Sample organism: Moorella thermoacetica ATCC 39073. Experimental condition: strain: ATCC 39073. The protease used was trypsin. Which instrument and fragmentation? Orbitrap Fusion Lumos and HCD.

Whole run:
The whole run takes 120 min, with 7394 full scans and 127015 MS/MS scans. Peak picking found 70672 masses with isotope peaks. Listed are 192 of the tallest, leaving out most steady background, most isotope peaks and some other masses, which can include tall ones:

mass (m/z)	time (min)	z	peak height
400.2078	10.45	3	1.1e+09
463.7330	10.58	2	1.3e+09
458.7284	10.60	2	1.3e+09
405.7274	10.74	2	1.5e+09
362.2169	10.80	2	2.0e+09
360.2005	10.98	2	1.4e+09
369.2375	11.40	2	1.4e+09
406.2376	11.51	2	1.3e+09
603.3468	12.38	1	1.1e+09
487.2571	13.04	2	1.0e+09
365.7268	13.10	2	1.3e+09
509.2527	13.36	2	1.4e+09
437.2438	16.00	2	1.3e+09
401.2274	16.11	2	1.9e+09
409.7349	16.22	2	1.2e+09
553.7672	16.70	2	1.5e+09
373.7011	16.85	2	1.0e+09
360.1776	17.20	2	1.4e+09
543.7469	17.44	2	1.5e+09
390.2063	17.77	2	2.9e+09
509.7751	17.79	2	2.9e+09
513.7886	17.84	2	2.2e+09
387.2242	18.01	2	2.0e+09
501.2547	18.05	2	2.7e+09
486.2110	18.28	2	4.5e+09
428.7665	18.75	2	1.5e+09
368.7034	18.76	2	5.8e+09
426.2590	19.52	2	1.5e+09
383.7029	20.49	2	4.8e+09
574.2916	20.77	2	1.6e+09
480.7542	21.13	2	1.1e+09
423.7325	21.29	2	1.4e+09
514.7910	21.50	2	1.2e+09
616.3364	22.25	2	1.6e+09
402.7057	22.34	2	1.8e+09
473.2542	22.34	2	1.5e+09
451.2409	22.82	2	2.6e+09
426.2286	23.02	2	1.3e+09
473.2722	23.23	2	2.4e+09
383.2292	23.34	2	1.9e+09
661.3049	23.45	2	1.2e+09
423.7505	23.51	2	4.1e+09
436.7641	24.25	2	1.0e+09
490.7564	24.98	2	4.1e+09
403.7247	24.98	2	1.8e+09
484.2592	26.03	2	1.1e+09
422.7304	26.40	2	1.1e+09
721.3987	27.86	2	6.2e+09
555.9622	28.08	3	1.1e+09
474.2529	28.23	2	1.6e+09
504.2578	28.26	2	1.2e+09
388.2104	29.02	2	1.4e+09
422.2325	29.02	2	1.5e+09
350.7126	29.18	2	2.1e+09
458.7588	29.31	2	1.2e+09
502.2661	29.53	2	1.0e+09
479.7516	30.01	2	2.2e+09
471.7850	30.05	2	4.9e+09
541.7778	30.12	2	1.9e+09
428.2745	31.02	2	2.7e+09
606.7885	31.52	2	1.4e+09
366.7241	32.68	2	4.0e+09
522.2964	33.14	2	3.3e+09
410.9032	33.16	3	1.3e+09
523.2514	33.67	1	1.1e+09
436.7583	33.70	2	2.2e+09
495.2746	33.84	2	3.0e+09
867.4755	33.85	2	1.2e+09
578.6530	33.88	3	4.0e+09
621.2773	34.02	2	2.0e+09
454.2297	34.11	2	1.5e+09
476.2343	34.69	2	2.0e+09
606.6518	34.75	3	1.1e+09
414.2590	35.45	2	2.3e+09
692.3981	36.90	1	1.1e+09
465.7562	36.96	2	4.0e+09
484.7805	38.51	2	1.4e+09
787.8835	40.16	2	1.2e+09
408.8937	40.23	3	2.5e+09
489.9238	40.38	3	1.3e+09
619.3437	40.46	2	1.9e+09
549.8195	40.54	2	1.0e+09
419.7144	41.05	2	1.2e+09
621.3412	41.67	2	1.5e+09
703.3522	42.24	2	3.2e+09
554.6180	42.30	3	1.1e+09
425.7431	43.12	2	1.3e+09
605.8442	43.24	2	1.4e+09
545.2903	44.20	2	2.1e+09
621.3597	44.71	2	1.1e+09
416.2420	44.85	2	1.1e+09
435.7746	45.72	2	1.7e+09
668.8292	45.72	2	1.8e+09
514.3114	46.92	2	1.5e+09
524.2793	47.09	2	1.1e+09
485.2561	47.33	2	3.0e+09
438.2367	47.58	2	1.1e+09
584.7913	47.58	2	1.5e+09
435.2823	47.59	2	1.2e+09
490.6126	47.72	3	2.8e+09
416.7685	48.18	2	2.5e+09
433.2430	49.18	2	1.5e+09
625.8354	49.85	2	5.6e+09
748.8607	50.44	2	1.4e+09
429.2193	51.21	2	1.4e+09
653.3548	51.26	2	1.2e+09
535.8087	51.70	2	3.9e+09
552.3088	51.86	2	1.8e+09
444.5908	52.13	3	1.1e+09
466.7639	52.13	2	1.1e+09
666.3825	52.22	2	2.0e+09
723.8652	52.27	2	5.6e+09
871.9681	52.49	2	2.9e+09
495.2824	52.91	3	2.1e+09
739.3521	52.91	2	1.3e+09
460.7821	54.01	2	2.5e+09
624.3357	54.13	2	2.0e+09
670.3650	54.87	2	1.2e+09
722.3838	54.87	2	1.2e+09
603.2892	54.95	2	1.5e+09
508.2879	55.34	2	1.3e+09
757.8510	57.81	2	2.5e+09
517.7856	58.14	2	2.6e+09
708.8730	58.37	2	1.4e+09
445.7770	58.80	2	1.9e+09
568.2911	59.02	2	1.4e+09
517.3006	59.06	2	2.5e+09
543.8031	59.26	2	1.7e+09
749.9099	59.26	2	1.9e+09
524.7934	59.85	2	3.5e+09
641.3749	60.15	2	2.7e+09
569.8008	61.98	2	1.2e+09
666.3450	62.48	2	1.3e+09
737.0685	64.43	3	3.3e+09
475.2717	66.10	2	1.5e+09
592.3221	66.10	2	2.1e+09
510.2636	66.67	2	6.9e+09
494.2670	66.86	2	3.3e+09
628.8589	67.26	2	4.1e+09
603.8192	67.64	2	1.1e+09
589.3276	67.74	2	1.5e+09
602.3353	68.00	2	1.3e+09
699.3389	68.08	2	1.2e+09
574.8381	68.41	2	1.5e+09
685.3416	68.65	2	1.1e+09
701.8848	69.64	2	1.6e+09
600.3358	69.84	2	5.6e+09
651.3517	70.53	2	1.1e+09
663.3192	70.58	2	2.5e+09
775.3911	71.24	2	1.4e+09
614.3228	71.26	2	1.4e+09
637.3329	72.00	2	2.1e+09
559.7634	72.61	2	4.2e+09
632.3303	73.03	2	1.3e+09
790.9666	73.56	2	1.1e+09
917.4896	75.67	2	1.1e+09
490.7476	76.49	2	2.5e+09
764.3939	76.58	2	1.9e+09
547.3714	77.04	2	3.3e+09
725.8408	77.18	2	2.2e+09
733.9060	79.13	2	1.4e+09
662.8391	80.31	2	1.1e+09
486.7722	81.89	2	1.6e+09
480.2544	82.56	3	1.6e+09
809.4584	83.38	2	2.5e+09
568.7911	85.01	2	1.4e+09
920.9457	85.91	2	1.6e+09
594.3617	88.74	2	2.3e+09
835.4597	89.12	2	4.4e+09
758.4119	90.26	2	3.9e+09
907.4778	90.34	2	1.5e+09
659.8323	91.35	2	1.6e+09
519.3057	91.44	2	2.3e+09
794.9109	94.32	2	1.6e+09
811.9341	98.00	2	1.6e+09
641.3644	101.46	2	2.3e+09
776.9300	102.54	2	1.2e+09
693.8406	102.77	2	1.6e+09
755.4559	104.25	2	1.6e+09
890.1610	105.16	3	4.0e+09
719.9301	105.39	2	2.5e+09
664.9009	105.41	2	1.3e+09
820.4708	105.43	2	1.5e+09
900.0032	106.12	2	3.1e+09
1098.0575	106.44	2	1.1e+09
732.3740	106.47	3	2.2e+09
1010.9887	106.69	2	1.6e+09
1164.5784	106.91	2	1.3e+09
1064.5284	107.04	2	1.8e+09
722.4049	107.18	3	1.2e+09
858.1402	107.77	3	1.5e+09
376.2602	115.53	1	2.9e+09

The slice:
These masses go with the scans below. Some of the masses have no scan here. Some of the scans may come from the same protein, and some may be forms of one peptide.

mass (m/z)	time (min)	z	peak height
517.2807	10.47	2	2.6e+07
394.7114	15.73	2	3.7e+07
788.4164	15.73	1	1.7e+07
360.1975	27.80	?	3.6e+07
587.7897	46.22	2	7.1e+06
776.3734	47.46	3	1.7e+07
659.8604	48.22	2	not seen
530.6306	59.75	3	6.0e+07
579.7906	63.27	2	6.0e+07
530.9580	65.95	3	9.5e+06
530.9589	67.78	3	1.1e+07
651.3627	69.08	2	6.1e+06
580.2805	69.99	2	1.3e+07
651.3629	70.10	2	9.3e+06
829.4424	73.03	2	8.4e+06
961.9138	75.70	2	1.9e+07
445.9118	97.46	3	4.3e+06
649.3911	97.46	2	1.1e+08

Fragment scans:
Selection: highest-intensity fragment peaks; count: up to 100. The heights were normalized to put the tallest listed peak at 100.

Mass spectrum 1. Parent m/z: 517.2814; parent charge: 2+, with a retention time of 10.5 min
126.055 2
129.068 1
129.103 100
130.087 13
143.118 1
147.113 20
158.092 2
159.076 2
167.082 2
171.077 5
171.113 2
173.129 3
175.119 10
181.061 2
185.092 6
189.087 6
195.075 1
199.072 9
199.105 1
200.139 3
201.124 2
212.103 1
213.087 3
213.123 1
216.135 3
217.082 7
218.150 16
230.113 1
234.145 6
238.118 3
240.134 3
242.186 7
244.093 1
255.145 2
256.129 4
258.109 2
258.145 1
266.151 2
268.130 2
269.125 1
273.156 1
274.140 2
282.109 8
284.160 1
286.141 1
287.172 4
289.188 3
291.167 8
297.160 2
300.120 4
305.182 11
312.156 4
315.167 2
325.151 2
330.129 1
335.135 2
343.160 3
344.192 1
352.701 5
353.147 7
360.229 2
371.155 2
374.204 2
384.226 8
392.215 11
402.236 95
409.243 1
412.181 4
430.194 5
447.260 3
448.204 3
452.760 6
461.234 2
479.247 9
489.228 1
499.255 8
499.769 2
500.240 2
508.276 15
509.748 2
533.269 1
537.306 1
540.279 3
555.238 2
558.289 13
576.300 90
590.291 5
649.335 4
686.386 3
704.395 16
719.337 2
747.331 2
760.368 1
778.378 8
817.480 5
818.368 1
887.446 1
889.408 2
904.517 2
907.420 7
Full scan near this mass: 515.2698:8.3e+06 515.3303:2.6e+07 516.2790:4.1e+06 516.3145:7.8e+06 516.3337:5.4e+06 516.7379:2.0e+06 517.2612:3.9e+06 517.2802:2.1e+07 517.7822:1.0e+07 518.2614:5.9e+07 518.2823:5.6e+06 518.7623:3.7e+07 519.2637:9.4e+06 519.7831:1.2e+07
Putative IDs:
- ESLKPSTGSK, probability 0.99
Protein: Nicotinate-nucleotide--dimethylbenzimidazole phosphoribosyltransferase (cobT, Q2RHR6)
Ions assigned: y1 147.113 | y2 234.145 | y3 291.167 | y4 392.215 | y5 479.247 | y6 576.300 | y7 704.395 | y7^2 352.701 | y8 817.480 | y8^2 409.243 | y9 904.517 | y9^2 452.760 | b2 217.082 | b9 887.446 | y1-H2O 129.103 | y1-NH3 130.087 | y2-H2O 216.135 | y3-H2O 273.156 | y3-NH3 274.140 | y4-H2O 374.204 | y5-H2O 461.234 | y6-H2O 558.289 | y7-H2O 686.386 | b2-H2O 199.072 | b3-H2O 312.156 | b5-H2O 537.306 | a2 189.087 | precursor-H2O^2 508.276 | internal PST-H2O 268.130 | internal PST 286.141 | internal PSTG 343.160 | internal PSTGS 430.194
Probable co-eluting peptide: KEEAMSAAAK, 2+, precursor 518.26. Ions: y2 218.150 | b2 258.145 | y3 289.188 | y5 447.260 | y7 649.335 | b7 747.331 | y8 778.378 | b8 818.368 | b9 889.408 | y9 907.420

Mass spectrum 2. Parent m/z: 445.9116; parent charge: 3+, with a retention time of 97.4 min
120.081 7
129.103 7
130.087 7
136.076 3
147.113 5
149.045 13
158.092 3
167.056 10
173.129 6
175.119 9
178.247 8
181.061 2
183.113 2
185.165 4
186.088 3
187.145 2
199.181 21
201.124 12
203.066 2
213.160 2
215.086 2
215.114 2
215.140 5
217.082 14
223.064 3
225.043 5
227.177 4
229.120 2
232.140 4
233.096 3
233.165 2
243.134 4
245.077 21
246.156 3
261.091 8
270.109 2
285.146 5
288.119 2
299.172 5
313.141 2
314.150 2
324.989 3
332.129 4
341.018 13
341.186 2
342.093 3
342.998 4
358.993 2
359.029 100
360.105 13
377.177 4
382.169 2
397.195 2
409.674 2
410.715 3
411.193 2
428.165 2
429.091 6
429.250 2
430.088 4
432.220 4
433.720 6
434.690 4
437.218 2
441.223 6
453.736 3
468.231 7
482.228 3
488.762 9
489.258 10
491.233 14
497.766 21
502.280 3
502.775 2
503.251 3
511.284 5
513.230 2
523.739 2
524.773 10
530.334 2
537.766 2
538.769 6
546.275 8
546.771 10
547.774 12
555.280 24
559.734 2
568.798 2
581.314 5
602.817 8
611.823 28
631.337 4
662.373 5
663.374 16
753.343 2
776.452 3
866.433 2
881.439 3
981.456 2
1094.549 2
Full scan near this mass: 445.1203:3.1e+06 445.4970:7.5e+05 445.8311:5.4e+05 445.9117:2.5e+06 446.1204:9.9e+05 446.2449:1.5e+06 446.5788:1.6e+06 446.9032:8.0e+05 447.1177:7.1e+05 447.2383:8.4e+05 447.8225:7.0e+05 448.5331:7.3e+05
Putative IDs:
- LLDIAEQLAAIK plus a calcium ion in place of two protons (+37.947 Da), site not determined, probability 0.25
- something unlisted, probability 0.75
Protein: Nicotinate-nucleotide--dimethylbenzimidazole phosphoribosyltransferase (cobT, Q2RHR6), if the peptide is right
Ions assigned: y1 147.113 | y8 881.439 | y8^2 441.223 | y9^2 497.766 | y10^2 555.280 | y11^2 611.823 | b2 227.177 | y1-H2O 129.103 | y1-NH3 130.087 | y7-NH3^2 397.195 | y8-H2O^2 432.220 | y9-H2O^2 488.762 | y9-NH3^2 489.258 | y10-H2O^2 546.275 | y10-NH3^2 546.771 | y11-H2O^2 602.817 | a2 199.181

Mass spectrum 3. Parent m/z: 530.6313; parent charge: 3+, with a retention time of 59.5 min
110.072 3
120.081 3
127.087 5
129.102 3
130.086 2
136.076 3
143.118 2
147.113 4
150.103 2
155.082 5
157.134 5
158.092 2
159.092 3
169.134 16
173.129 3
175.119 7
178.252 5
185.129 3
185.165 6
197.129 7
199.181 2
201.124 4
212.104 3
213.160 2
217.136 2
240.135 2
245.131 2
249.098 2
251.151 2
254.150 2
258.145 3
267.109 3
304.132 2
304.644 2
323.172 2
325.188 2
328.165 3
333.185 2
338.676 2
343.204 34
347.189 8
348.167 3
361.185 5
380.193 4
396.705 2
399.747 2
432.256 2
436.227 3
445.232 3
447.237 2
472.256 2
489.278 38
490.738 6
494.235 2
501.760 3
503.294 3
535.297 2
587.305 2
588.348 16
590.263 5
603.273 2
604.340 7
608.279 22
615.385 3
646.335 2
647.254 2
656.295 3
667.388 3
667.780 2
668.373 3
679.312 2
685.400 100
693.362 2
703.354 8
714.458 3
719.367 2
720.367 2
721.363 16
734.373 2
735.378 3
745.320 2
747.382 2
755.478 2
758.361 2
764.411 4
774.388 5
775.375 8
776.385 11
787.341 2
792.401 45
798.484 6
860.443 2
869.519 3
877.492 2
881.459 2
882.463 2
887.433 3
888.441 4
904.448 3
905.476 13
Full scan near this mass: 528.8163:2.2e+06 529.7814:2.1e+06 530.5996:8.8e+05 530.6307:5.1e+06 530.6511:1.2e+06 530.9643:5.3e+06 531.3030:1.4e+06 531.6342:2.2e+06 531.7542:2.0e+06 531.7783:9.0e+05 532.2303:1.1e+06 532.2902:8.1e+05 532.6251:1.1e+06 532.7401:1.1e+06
Putative IDs:
- EHLNNLAIPVGSLGR, probability 0.99
Protein: Nicotinate-nucleotide--dimethylbenzimidazole phosphoribosyltransferase (cobT, Q2RHR6)
Ions assigned: y1 175.119 | y4 432.256 | y5 489.278 | y6 588.348 | y7 685.400 | y7^2 343.204 | y8 798.484 | y8^2 399.747 | y9 869.519 | b2 267.109 | b3 380.193 | b4 494.235 | b5 608.279 | b5^2 304.644 | b6 721.363 | b6^2 361.185 | b7 792.401 | b7^2 396.705 | b8 905.476 | y1-NH3 158.092 | y5-NH3 472.256 | y7-H2O 667.388 | y7-NH3 668.373 | b2-H2O 249.098 | b5-H2O 590.263 | b6-H2O 703.354 | b7-H2O 774.388 | b7-NH3 775.375 | a7 764.411 | a8 877.492 | internal LA-CO 157.134 | internal PV-CO 169.134 | internal SL-CO 173.129 | internal LA 185.129 | internal PV 197.129 | internal SL 201.124 | internal GSL-H2O 240.135 | internal HL 251.151 | internal PVG 254.150 | internal GSL 258.145 | immonium H 110.072

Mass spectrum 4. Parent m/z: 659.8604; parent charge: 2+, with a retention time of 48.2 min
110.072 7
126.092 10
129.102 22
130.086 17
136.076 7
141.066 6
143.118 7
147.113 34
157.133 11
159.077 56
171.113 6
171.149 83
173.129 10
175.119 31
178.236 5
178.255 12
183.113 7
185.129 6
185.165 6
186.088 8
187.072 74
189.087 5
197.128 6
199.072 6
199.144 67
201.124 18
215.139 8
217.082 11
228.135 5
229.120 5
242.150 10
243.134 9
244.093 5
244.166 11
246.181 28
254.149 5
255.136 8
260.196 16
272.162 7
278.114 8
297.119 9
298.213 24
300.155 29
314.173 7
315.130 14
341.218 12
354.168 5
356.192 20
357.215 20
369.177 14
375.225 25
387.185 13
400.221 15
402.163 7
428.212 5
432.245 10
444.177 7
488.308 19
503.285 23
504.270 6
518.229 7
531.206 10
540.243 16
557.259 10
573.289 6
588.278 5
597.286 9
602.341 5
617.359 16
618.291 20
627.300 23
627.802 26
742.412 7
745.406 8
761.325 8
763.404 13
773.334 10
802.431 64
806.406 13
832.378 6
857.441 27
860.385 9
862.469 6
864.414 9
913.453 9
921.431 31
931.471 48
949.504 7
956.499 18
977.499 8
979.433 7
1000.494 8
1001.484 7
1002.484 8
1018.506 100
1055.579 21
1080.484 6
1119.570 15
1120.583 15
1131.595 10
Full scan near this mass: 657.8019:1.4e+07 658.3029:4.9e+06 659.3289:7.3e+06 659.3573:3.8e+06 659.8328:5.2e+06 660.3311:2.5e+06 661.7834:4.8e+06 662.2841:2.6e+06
Putative IDs:
- VVVVDM(+15.99)GVAGDLK with an M+1 precursor, probability 0.99
Protein: Nicotinate-nucleotide--dimethylbenzimidazole phosphoribosyltransferase (cobT, Q2RHR6)
Ions assigned: y1 147.113 | y2 260.196 | y3 375.225 | y4 432.245 | y5 503.285 | y8 806.406 | y9 921.431 | y11 1119.570 | b2 199.144 | b3 298.213 | y1-H2O 129.102 | y1-NH3 130.086 | y3-H2O 357.215 | y8-CH4SO 742.412 | y9-CH4SO 857.441 | y10-CH4SO 956.499 | y10-H2O 1002.484 | y11-CH4SO 1055.579 | a2 171.149 | internal GVA 228.135 | internal AGD 244.093 | internal VVD 314.173

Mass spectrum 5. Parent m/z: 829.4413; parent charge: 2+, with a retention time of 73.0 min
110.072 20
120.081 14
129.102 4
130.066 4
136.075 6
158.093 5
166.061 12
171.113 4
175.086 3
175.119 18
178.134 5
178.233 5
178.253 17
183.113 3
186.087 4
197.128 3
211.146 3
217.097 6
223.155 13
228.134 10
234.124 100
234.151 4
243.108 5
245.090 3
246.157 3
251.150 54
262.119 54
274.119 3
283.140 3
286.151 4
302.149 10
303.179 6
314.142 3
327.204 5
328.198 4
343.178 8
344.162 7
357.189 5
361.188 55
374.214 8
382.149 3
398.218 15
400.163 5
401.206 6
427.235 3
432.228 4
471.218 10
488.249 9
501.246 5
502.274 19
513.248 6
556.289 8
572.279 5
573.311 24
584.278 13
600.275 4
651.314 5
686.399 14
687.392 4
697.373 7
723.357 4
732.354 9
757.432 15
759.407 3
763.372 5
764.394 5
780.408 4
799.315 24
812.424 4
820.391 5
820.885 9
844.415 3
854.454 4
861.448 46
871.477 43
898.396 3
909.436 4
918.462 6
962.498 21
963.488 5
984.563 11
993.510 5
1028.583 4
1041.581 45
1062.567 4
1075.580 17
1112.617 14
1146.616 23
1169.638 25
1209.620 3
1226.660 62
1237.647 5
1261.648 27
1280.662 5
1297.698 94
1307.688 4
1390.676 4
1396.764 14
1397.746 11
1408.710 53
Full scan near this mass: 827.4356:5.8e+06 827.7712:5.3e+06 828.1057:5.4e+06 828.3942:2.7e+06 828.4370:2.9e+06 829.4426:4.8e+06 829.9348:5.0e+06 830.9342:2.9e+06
Putative IDs:
- NFVAGGAGINALAGAAGAR, probability 0.99
Protein: Nicotinate-nucleotide--dimethylbenzimidazole phosphoribosyltransferase (cobT, Q2RHR6)
Ions assigned: y1 175.119 | y2 246.157 | y3 303.179 | y4 374.214 | y6 502.274 | y7 573.311 | y8 686.399 | y9 757.432 | y10 871.477 | y11 984.563 | y12 1041.581 | y13 1112.617 | y14 1169.638 | y15 1226.660 | y16 1297.698 | y17 1396.764 | b2 262.119 | b3 361.188 | b4 432.228 | y1-NH3 158.093 | y3-NH3 286.151 | y4-NH3 357.189 | y7-NH3 556.289 | y10-NH3 854.454 | y16-NH3 1280.662 | b2-NH3 245.090 | b3-H2O 343.178 | b3-NH3 344.162 | b7-NH3 600.275 | a2 234.124 | internal VA 171.113 | internal NA 186.087 | internal IN 228.134 | internal GGAG 243.108 | immonium F 120.081

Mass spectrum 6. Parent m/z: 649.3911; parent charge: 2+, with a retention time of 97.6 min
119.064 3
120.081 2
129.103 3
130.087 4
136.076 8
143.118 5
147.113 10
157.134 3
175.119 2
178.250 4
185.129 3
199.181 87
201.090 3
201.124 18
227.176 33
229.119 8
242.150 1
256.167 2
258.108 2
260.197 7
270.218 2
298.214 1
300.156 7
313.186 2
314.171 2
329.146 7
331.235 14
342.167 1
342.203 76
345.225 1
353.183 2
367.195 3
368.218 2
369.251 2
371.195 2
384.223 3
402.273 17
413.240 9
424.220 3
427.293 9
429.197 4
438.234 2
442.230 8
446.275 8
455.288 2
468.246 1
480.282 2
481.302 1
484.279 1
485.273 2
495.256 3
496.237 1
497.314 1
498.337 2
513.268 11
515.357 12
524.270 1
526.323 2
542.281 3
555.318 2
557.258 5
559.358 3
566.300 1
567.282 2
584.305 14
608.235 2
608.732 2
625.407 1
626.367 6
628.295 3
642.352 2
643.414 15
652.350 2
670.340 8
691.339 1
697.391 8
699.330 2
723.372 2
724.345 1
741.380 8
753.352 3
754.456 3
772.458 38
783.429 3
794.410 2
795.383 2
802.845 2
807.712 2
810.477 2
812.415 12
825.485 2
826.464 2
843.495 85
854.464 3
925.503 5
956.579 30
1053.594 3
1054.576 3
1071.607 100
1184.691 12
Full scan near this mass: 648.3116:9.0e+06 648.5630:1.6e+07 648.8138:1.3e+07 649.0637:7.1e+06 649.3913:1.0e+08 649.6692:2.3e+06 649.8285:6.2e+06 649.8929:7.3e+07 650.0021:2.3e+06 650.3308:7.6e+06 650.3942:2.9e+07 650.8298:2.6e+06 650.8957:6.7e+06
Putative IDs:
- LLDIAEQLAAIK, probability 0.99
Protein: Nicotinate-nucleotide--dimethylbenzimidazole phosphoribosyltransferase (cobT, Q2RHR6)
Ions assigned: y1 147.113 | y2 260.197 | y3 331.235 | y4 402.273 | y5 515.357 | y6 643.414 | y7 772.458 | y8 843.495 | y9 956.579 | y10 1071.607 | y11 1184.691 | b2 227.176 | b3 342.203 | b4 455.288 | b5 526.323 | b7 783.429 | y1-H2O 129.103 | y1-NH3 130.087 | y8-H2O 825.485 | y8-NH3 826.464 | y10-H2O 1053.594 | y10-NH3 1054.576 | a2 199.181 | a4 427.293 | internal IA-CO 157.134 | internal IA 185.129 | internal LD-CO 201.124 | internal LD 229.119 | internal QL 242.150 | internal LAA 256.167 | internal EQ 258.108 | internal DIA 300.156 | internal QLA 313.186 | internal IAE 314.171 | internal AEQ 329.146 | internal EQL-H2O 353.183 | internal LAAI 369.251 | internal EQL 371.195 | internal QLAA 384.223 | internal LDIA 413.240 | internal DIAE 429.197 | internal IAEQ 442.230

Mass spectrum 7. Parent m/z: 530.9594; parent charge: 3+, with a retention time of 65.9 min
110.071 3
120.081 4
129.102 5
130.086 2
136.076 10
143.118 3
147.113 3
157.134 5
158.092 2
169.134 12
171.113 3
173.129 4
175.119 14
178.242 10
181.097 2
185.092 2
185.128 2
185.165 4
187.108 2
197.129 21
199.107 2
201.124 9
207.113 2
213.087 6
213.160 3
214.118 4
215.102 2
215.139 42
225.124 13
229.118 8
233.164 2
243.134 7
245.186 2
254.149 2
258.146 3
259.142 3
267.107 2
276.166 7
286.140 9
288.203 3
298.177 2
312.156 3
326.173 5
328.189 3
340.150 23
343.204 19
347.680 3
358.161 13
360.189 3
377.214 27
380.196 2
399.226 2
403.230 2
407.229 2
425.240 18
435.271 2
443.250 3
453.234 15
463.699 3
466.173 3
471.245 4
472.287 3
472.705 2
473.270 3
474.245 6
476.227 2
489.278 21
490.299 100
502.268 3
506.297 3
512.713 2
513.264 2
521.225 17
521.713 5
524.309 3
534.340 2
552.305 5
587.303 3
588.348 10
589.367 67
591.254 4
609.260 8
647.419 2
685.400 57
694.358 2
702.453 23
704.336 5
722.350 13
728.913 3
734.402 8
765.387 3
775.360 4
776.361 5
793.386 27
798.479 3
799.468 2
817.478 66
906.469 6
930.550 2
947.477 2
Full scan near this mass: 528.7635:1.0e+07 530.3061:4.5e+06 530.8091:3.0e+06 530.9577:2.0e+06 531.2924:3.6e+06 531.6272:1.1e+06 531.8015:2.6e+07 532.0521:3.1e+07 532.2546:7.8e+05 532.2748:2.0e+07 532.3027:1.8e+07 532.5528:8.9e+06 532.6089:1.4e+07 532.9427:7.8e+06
Compared with scan 3, this peptide measures about 0.98 Da heavier. The peaks in common include that scan's b2, b3, y1, y5, y6, y7, y7^2 and y8. Shifted by that mass: scan 3's b5 to 609.260, b6 to 722.350, b7 to 793.386, b8 to 906.469.
Putative IDs:
- EHLNN(+0.98)LAIPVGSLGR, probability 0.90
- EHLN(+0.98)NLAIPVGSLGR, probability 0.05
Same sequence; the site is what is uncertain.
Protein: Nicotinate-nucleotide--dimethylbenzimidazole phosphoribosyltransferase (cobT, Q2RHR6)
Ions assigned for the first candidate: y1 175.119 | y5 489.278 | y6 588.348 | y7 685.400 | y7^2 343.204 | y8 798.479 | y9^2 435.271 | b2 267.107 | b3 380.196 | b5 609.260 | b6 722.350 | b7 793.386 | b8 906.469 | b9^2 502.268 | y1-NH3 158.092 | b4-H2O 476.227 | b5-H2O 591.254 | b6-H2O 704.336 | b7-NH3 776.361 | a6 694.358 | a7 765.387 | internal PVG 254.149 | internal GSL 258.146 | immonium H 110.071

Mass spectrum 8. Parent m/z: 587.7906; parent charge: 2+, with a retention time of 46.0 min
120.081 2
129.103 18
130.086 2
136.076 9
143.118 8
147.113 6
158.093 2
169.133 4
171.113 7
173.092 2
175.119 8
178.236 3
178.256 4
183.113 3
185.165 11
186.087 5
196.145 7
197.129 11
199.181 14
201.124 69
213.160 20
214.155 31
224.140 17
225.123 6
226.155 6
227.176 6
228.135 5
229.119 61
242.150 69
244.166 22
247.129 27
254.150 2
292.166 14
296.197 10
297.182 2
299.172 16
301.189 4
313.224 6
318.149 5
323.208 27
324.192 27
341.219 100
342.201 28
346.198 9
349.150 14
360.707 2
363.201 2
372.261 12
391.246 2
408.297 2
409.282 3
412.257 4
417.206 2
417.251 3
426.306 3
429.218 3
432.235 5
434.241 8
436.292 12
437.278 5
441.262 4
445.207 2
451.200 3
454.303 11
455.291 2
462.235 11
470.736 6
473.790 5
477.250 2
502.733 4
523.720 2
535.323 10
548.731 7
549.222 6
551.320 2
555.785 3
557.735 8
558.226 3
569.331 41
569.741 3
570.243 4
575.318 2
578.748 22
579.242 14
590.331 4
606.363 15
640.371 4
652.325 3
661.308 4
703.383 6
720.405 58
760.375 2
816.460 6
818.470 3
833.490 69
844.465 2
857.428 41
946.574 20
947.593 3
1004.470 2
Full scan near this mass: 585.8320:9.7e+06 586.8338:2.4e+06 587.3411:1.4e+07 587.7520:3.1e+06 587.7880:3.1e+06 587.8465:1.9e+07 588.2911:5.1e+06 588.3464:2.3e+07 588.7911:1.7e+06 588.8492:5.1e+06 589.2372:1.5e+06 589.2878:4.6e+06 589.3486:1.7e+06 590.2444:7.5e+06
Putative IDs:
- GIM(+15.99)PVNDAWR, probability 0.90
Protein: Nicotinate-nucleotide--dimethylbenzimidazole phosphoribosyltransferase (cobT, Q2RHR6)
Ions assigned: y1 175.119 | y3 432.235 | y5 661.308 | y6 760.375 | y7 857.428 | y7^2 429.218 | y8 1004.470 | y8^2 502.733 | b2 171.113 | b3 318.149 | y1-NH3 158.093 | y8-CH4SO^2 470.736 | b3-CH4SO 254.150 | a2 143.118 | precursor-CH4SO^2 555.785
Probable co-eluting peptide: DLIINAYKPK, 2+, precursor 587.84. Ions: y1 147.113 | b2 229.119 | y2 244.166 | b3 342.201 | y3 372.261 | y4 535.323 | b5 569.331 | y5 606.363 | b6 640.371 | y6 720.405 | y7 833.490 | y8 946.574

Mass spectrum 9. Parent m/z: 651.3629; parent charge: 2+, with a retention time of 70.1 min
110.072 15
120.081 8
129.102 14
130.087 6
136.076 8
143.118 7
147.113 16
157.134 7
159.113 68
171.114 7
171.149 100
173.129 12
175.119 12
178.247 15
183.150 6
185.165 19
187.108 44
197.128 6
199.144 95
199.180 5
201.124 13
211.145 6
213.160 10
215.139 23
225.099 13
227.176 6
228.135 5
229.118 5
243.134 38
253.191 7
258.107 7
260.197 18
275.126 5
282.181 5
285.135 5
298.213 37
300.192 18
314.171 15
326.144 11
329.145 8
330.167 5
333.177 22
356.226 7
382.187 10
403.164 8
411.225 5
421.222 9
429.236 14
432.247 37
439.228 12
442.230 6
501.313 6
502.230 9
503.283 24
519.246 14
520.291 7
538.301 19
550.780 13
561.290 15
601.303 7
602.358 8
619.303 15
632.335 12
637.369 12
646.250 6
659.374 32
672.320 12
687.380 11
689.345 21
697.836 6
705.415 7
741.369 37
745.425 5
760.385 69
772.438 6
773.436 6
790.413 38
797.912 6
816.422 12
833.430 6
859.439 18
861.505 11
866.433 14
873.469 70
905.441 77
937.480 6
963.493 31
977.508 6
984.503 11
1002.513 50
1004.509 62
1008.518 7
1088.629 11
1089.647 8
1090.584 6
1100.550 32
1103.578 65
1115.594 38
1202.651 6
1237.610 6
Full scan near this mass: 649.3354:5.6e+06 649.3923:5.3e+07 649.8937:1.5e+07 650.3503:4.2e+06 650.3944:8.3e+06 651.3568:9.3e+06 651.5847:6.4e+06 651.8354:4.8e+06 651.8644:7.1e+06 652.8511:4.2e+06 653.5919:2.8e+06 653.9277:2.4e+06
Putative IDs:
- VVVVDMGVAGDLK, probability 0.99
Protein: Nicotinate-nucleotide--dimethylbenzimidazole phosphoribosyltransferase (cobT, Q2RHR6)
Ions assigned: y1 147.113 | y2 260.197 | y4 432.247 | y5 503.283 | y6 602.358 | y7 659.374 | y8 790.413 | y9 905.441 | y10 1004.509 | y11 1103.578 | y12 1202.651 | b2 199.144 | b3 298.213 | y1-H2O 129.102 | y1-NH3 130.087 | a2 171.149 | internal GVA 228.135 | internal VVD 314.171 | internal VDMG 403.164
Probable co-eluting peptide: SVLELAQEVGEK, 2+, precursor 651.35. Ions: b2 187.108 | b3 300.192 | y3 333.177 | b4 429.236 | y5 561.290 | y6 689.345 | y7 760.385 | y8 873.469 | y9 1002.513 | y10 1115.594

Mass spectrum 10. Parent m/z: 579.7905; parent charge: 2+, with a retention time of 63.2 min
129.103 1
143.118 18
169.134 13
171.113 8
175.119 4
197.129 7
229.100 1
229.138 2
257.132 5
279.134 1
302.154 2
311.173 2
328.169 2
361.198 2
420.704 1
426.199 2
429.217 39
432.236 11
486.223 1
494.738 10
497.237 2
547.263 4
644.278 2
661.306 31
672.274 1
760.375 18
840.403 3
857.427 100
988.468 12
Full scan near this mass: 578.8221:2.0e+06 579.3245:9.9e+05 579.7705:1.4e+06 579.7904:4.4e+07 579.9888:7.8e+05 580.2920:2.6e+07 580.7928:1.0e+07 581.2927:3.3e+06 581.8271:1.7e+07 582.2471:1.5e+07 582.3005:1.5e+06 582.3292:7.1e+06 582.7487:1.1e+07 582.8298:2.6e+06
Relative to scan 8, this peptide measures about 16.00 Da lighter. The peaks in common include scan 8's b2, y1, y3, y5, y6, y7 and y7^2. Shifted by that mass, divided by the ion's charge: that scan's b3 to 302.154, y8 to 988.468, y8^2 to 494.738.
Putative IDs:
- GIMPVNDAWR, probability 0.99
Protein: Nicotinate-nucleotide--dimethylbenzimidazole phosphoribosyltransferase (cobT, Q2RHR6)
Ions assigned: y1 175.119 | y2 361.198 | y3 432.236 | y4 547.263 | y5 661.306 | y6 760.375 | y7 857.427 | y7^2 429.217 | y8 988.468 | y8^2 494.738 | b2 171.113 | b3 302.154 | y5-NH3 644.278 | y7-NH3 840.403 | y7-NH3^2 420.704 | y8-NH3^2 486.223 | a2 143.118 | internal PV-CO 169.134 | internal PV 197.129 | internal MP 229.100 | internal PVN 311.173 | internal MPV 328.169 | internal PVND 426.199 | internal PVNDA 497.237

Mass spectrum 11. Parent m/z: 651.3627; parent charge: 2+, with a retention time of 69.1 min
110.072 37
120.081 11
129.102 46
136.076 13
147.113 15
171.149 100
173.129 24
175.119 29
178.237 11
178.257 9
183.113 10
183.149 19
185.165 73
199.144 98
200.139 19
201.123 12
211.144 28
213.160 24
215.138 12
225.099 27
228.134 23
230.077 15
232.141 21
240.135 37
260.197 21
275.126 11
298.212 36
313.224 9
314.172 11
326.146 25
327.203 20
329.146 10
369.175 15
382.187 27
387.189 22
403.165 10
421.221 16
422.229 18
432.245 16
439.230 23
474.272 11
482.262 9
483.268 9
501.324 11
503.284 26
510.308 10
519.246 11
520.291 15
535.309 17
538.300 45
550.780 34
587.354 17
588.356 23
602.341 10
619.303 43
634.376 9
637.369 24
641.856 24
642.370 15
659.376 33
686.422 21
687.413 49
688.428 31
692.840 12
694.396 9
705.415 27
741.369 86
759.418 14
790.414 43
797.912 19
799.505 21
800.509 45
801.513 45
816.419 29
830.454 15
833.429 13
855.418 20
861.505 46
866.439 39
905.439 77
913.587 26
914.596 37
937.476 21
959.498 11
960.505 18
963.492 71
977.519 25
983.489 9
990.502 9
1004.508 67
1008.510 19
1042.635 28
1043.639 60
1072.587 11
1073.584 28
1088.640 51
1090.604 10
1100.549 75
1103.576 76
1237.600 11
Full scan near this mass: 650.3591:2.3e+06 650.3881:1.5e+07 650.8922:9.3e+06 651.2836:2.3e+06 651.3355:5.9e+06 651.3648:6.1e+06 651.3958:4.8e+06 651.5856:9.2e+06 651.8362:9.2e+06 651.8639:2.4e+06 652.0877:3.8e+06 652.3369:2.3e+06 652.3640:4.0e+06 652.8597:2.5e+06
The same precursor as scan 9. Shared peaks include scan 9's y2, y4, y5, y7, y8, y9, y10 and y11.
Putative IDs:
- VVVVDMGVAGDLK, probability 0.99
Protein: Nicotinate-nucleotide--dimethylbenzimidazole phosphoribosyltransferase (cobT, Q2RHR6)
Ions assigned: y1 147.113 | y2 260.197 | y4 432.245 | y5 503.284 | y7 659.376 | y8 790.414 | y9 905.439 | y10 1004.508 | y11 1103.576 | b2 199.144 | b3 298.212 | y1-H2O 129.102 | a2 171.149 | internal GVA 228.134 | internal VVD 314.172 | internal VDMG 403.165
Probable co-eluting peptide: EKEIIVLLEGR, 2+, precursor 649.89. Ions: y1 175.119 | y2 232.141 | b3 387.189 | y5 587.354 | y6 686.422 | y7 799.505

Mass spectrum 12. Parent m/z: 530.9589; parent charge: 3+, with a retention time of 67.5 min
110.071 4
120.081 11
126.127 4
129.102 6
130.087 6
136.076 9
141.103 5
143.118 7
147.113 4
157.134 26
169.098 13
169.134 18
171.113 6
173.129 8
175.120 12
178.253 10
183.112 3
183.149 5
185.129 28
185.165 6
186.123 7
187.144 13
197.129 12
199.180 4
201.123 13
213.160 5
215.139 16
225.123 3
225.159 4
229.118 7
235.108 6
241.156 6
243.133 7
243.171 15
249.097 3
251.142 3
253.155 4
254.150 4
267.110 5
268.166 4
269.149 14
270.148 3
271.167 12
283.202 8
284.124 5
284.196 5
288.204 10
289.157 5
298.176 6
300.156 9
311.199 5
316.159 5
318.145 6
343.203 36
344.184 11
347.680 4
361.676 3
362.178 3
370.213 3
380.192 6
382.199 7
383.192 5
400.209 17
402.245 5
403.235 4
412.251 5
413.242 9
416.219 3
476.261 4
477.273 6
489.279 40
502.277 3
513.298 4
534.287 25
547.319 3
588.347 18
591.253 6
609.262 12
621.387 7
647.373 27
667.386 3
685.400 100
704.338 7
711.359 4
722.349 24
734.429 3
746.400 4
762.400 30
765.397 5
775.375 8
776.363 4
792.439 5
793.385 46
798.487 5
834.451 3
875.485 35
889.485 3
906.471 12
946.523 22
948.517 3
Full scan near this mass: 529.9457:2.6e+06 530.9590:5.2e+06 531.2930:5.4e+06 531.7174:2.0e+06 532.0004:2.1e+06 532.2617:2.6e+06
The same precursor as scan 7, but 2 min later. Recurring here: scan 7's b7, b8, y1, y5, y6, y7, y7^2 and y8.
Putative IDs:
- EHLNN(+0.98)LAIPVGSLGR, probability 0.60
- EHLN(+0.98)NLAIPVGSLGR, probability 0.35
Same sequence; the site is what is uncertain.
Protein: Nicotinate-nucleotide--dimethylbenzimidazole phosphoribosyltransferase (cobT, Q2RHR6)
Ions assigned for the first candidate: y1 175.120 | y5 489.279 | y6 588.347 | y7 685.400 | y7^2 343.203 | y8 798.487 | b2 267.110 | b3 380.192 | b5 609.262 | b6 722.349 | b6^2 361.676 | b7 793.385 | b8 906.471 | y7-H2O 667.386 | b2-H2O 249.097 | b3-H2O 362.178 | b5-H2O 591.253 | b6-H2O 704.338 | b7-H2O 775.375 | b7-NH3 776.363 | internal PVG 254.150 | internal N(+0.98)LA 300.156 | internal N(+0.98)LAI 413.242 | immonium H 110.071

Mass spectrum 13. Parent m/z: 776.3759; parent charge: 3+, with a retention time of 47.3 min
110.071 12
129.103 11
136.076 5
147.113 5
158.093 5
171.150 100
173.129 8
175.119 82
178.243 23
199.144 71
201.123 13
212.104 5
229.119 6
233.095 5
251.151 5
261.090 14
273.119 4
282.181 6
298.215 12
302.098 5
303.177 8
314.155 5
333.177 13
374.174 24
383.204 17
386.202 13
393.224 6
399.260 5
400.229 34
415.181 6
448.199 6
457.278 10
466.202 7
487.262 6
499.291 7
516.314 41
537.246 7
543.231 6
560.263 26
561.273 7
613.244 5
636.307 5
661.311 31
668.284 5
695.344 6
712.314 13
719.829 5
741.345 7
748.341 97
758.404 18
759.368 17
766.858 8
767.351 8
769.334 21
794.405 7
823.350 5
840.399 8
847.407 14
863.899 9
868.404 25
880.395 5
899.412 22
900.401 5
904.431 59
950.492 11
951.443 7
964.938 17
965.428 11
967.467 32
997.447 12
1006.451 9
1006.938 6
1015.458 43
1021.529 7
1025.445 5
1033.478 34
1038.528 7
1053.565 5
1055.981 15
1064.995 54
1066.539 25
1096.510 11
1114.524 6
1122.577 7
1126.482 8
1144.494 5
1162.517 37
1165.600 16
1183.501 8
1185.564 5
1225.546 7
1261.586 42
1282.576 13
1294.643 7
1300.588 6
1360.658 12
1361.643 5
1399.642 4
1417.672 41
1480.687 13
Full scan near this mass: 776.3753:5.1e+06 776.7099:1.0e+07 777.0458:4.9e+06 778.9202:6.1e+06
Putative IDs:
- VVVTMAGDHGVVEEGVSTC(+57.02)PQR, probability 0.99
Protein: Nicotinate-nucleotide--dimethylbenzimidazole phosphoribosyltransferase (cobT, Q2RHR6)
Ions assigned: y1 175.119 | y2 303.177 | y3 400.229 | y4 560.263 | y5 661.311 | y6 748.341 | y7 847.407 | y8 904.431 | y9 1033.478 | y10 1162.517 | y11 1261.586 | y12 1360.658 | y13 1417.672 | y16^2 863.899 | y17^2 899.412 | y18^2 964.938 | y19^2 1015.458 | y20^2 1064.995 | y21^2 1114.524 | b2 199.144 | b3 298.215 | b4 399.260 | b10 967.467 | b11 1066.539 | b12 1165.600 | b13 1294.643 | y1-NH3 158.093 | y3-NH3 383.204 | y4-NH3 543.231 | y10-H2O 1144.494 | y13-H2O 1399.642 | y19-H2O^2 1006.451 | y19-NH3^2 1006.938 | y20-H2O^2 1055.981 | a2 171.150 | internal VT-CO 173.129 | internal VT 201.123 | internal VE 229.119 | internal TM 233.095 | internal HGVV 393.224 | internal VEEG 415.181 | immonium H 110.071

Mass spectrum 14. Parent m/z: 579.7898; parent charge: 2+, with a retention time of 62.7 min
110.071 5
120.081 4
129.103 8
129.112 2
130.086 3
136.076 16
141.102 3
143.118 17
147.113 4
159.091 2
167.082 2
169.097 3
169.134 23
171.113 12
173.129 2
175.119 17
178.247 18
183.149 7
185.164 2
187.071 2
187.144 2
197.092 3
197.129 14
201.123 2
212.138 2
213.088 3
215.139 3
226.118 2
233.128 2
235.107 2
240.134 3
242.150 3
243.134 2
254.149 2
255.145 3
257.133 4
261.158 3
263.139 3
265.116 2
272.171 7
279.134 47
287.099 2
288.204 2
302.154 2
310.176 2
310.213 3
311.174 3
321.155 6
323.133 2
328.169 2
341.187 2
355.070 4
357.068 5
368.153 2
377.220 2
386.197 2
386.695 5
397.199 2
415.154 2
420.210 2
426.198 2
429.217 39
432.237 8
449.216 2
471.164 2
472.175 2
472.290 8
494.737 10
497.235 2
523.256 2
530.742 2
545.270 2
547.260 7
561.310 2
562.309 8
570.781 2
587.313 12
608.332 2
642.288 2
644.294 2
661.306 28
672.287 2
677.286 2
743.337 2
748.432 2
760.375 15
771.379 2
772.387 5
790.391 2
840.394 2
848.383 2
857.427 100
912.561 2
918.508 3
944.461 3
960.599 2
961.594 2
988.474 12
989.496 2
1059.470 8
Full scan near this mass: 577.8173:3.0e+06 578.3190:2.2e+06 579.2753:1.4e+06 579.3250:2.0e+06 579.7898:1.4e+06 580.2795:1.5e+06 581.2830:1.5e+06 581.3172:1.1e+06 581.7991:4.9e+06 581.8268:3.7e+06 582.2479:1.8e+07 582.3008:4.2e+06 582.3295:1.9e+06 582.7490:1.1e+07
The same precursor as scan 10. Recurring here: scan 10's y3, y4, y5, y6, y7, y7^2, y8 and y8^2.
Putative IDs:
- GIMPVNDAWR, probability 0.99
Protein: Nicotinate-nucleotide--dimethylbenzimidazole phosphoribosyltransferase (cobT, Q2RHR6)
Ions assigned: y1 175.119 | y3 432.237 | y4 547.260 | y5 661.306 | y6 760.375 | y7 857.427 | y7^2 429.217 | y8 988.474 | y8^2 494.737 | b2 171.113 | b3 302.154 | y7-NH3 840.394 | y7-H2O^2 420.210 | a2 143.118 | precursor-H2O^2 570.781 | internal PV-CO 169.134 | internal DA 187.071 | internal PV 197.129 | internal PVN 311.174 | internal MPV 328.169 | internal PVND 426.198 | internal PVNDA 497.235 | immonium W 159.091

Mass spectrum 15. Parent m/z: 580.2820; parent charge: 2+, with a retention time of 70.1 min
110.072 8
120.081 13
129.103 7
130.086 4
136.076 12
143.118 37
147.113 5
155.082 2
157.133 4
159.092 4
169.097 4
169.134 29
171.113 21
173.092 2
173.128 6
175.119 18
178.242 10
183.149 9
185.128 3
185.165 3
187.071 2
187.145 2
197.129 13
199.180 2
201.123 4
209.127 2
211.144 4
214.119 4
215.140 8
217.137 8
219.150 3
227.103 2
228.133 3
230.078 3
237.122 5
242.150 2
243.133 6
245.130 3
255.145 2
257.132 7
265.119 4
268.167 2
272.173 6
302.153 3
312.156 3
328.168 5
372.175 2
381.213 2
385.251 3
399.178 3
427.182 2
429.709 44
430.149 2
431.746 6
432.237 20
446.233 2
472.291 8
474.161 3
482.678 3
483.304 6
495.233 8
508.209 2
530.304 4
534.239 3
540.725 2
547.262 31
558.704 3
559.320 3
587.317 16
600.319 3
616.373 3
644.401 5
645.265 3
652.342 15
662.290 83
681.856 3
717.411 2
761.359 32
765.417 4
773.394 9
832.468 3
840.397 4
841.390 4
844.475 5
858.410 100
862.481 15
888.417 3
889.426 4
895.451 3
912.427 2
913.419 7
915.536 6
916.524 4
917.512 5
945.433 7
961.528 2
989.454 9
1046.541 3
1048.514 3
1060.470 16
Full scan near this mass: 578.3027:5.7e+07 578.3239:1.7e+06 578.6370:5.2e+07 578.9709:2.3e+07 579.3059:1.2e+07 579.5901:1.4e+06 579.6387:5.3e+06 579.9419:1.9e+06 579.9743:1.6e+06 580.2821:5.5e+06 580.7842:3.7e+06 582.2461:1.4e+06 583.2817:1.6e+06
Relative to scan 10, this peptide measures about 0.98 Da heavier. The peaks in common include that scan's b2, b3, y1, y3 and y4. Moved by the same mass, divided by the ion's charge: that scan's y5 to 662.290, y6 to 761.359, y7 to 858.410, y7^2 to 429.709, y8 to 989.454.
Putative IDs:
- GIMPVN(+0.98)DAWR, probability 0.99
Protein: Nicotinate-nucleotide--dimethylbenzimidazole phosphoribosyltransferase (cobT, Q2RHR6)
Ions assigned: y1 175.119 | y3 432.237 | y4 547.262 | y5 662.290 | y6 761.359 | y7 858.410 | y7^2 429.709 | y8 989.454 | y8^2 495.233 | b2 171.113 | b3 302.153 | y5-NH3 645.265 | y6-H2O^2 372.175 | y7-H2O 840.397 | y7-NH3 841.390 | a2 143.118 | internal PV-CO 169.134 | internal DA 187.071 | internal PV 197.129 | internal IM-CO 217.137 | internal IM 245.130 | internal PVN(+0.98) 312.156 | internal MPV 328.168 | internal PVN(+0.98)D 427.182 | immonium W 159.092

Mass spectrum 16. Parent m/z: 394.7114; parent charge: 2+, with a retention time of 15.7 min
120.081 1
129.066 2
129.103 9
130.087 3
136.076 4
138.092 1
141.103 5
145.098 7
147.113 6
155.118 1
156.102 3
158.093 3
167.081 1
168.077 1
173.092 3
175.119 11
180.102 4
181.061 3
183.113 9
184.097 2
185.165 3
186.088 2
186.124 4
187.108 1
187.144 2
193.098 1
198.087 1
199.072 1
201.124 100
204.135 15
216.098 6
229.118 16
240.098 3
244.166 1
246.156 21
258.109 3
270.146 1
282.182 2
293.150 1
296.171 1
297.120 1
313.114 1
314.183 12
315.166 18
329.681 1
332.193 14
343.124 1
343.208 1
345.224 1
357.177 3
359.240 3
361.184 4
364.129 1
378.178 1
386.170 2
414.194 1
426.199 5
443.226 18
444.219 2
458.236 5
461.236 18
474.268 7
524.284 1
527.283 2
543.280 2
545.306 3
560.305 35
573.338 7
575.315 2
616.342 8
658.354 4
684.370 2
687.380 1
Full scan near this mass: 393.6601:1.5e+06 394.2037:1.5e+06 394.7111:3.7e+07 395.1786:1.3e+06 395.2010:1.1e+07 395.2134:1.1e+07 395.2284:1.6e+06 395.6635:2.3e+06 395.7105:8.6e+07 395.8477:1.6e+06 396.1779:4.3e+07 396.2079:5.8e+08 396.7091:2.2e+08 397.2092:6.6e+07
Putative IDs:
- DLVEQGK, probability 0.99
Protein: Nicotinate-nucleotide--dimethylbenzimidazole phosphoribosyltransferase (cobT, Q2RHR6)
Ions assigned: y1 147.113 | y2 204.135 | y3 332.193 | y4 461.236 | y5 560.305 | b2 229.118 | y1-H2O 129.103 | y1-NH3 130.087 | y2-H2O 186.124 | y2-NH3 187.108 | y3-H2O 314.183 | y3-NH3 315.166 | y4-H2O 443.226 | y5-NH3 543.280 | a2 201.124 | internal QG-CO 158.093 | internal QG 186.088 | internal EQ-H2O 240.098 | internal EQ 258.109 | internal VEQ 357.177

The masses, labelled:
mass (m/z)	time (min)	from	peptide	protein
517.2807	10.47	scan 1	ESLKPSTGSK	cobT
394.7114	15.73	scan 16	DLVEQGK	cobT
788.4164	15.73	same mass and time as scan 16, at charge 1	DLVEQGK	cobT
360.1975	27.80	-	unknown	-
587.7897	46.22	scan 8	GIM(+15.99)PVNDAWR	cobT
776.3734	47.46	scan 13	VVVTMAGDHGVVEEGVSTC(+57.02)PQR	cobT
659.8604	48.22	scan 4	VVVVDM(+15.99)GVAGDLK with an M+1 precursor	cobT
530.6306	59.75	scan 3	EHLNNLAIPVGSLGR	cobT
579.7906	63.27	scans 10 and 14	GIMPVNDAWR	cobT
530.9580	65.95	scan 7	EHLNN(+0.98)LAIPVGSLGR (site uncertain)	cobT
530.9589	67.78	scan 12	EHLNN(+0.98)LAIPVGSLGR (site uncertain)	cobT
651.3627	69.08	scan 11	VVVVDMGVAGDLK	cobT
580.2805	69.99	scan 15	GIMPVN(+0.98)DAWR	cobT
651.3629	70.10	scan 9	VVVVDMGVAGDLK	cobT
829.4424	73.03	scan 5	NFVAGGAGINALAGAAGAR	cobT
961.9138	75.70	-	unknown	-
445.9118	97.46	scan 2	LLDIAEQLAAIK, carrying a calcium ion in place of two protons (+37.947 Da) at an undetermined site (only a guess)	cobT, if the peptide is right
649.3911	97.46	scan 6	LLDIAEQLAAIK	cobT

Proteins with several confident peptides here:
- Scans 1, 3, 4, 5, 6, 7, 8, 9, 10, 11, 12, 13, 14, 15 and 16: 8 peptides of Nicotinate-nucleotide--dimethylbenzimidazole phosphoribosyltransferase (cobT, Q2RHR6). These scans cover residues 12-21, 26-84 and 92-130 of its 362 residues. Scan 2 may belong here too.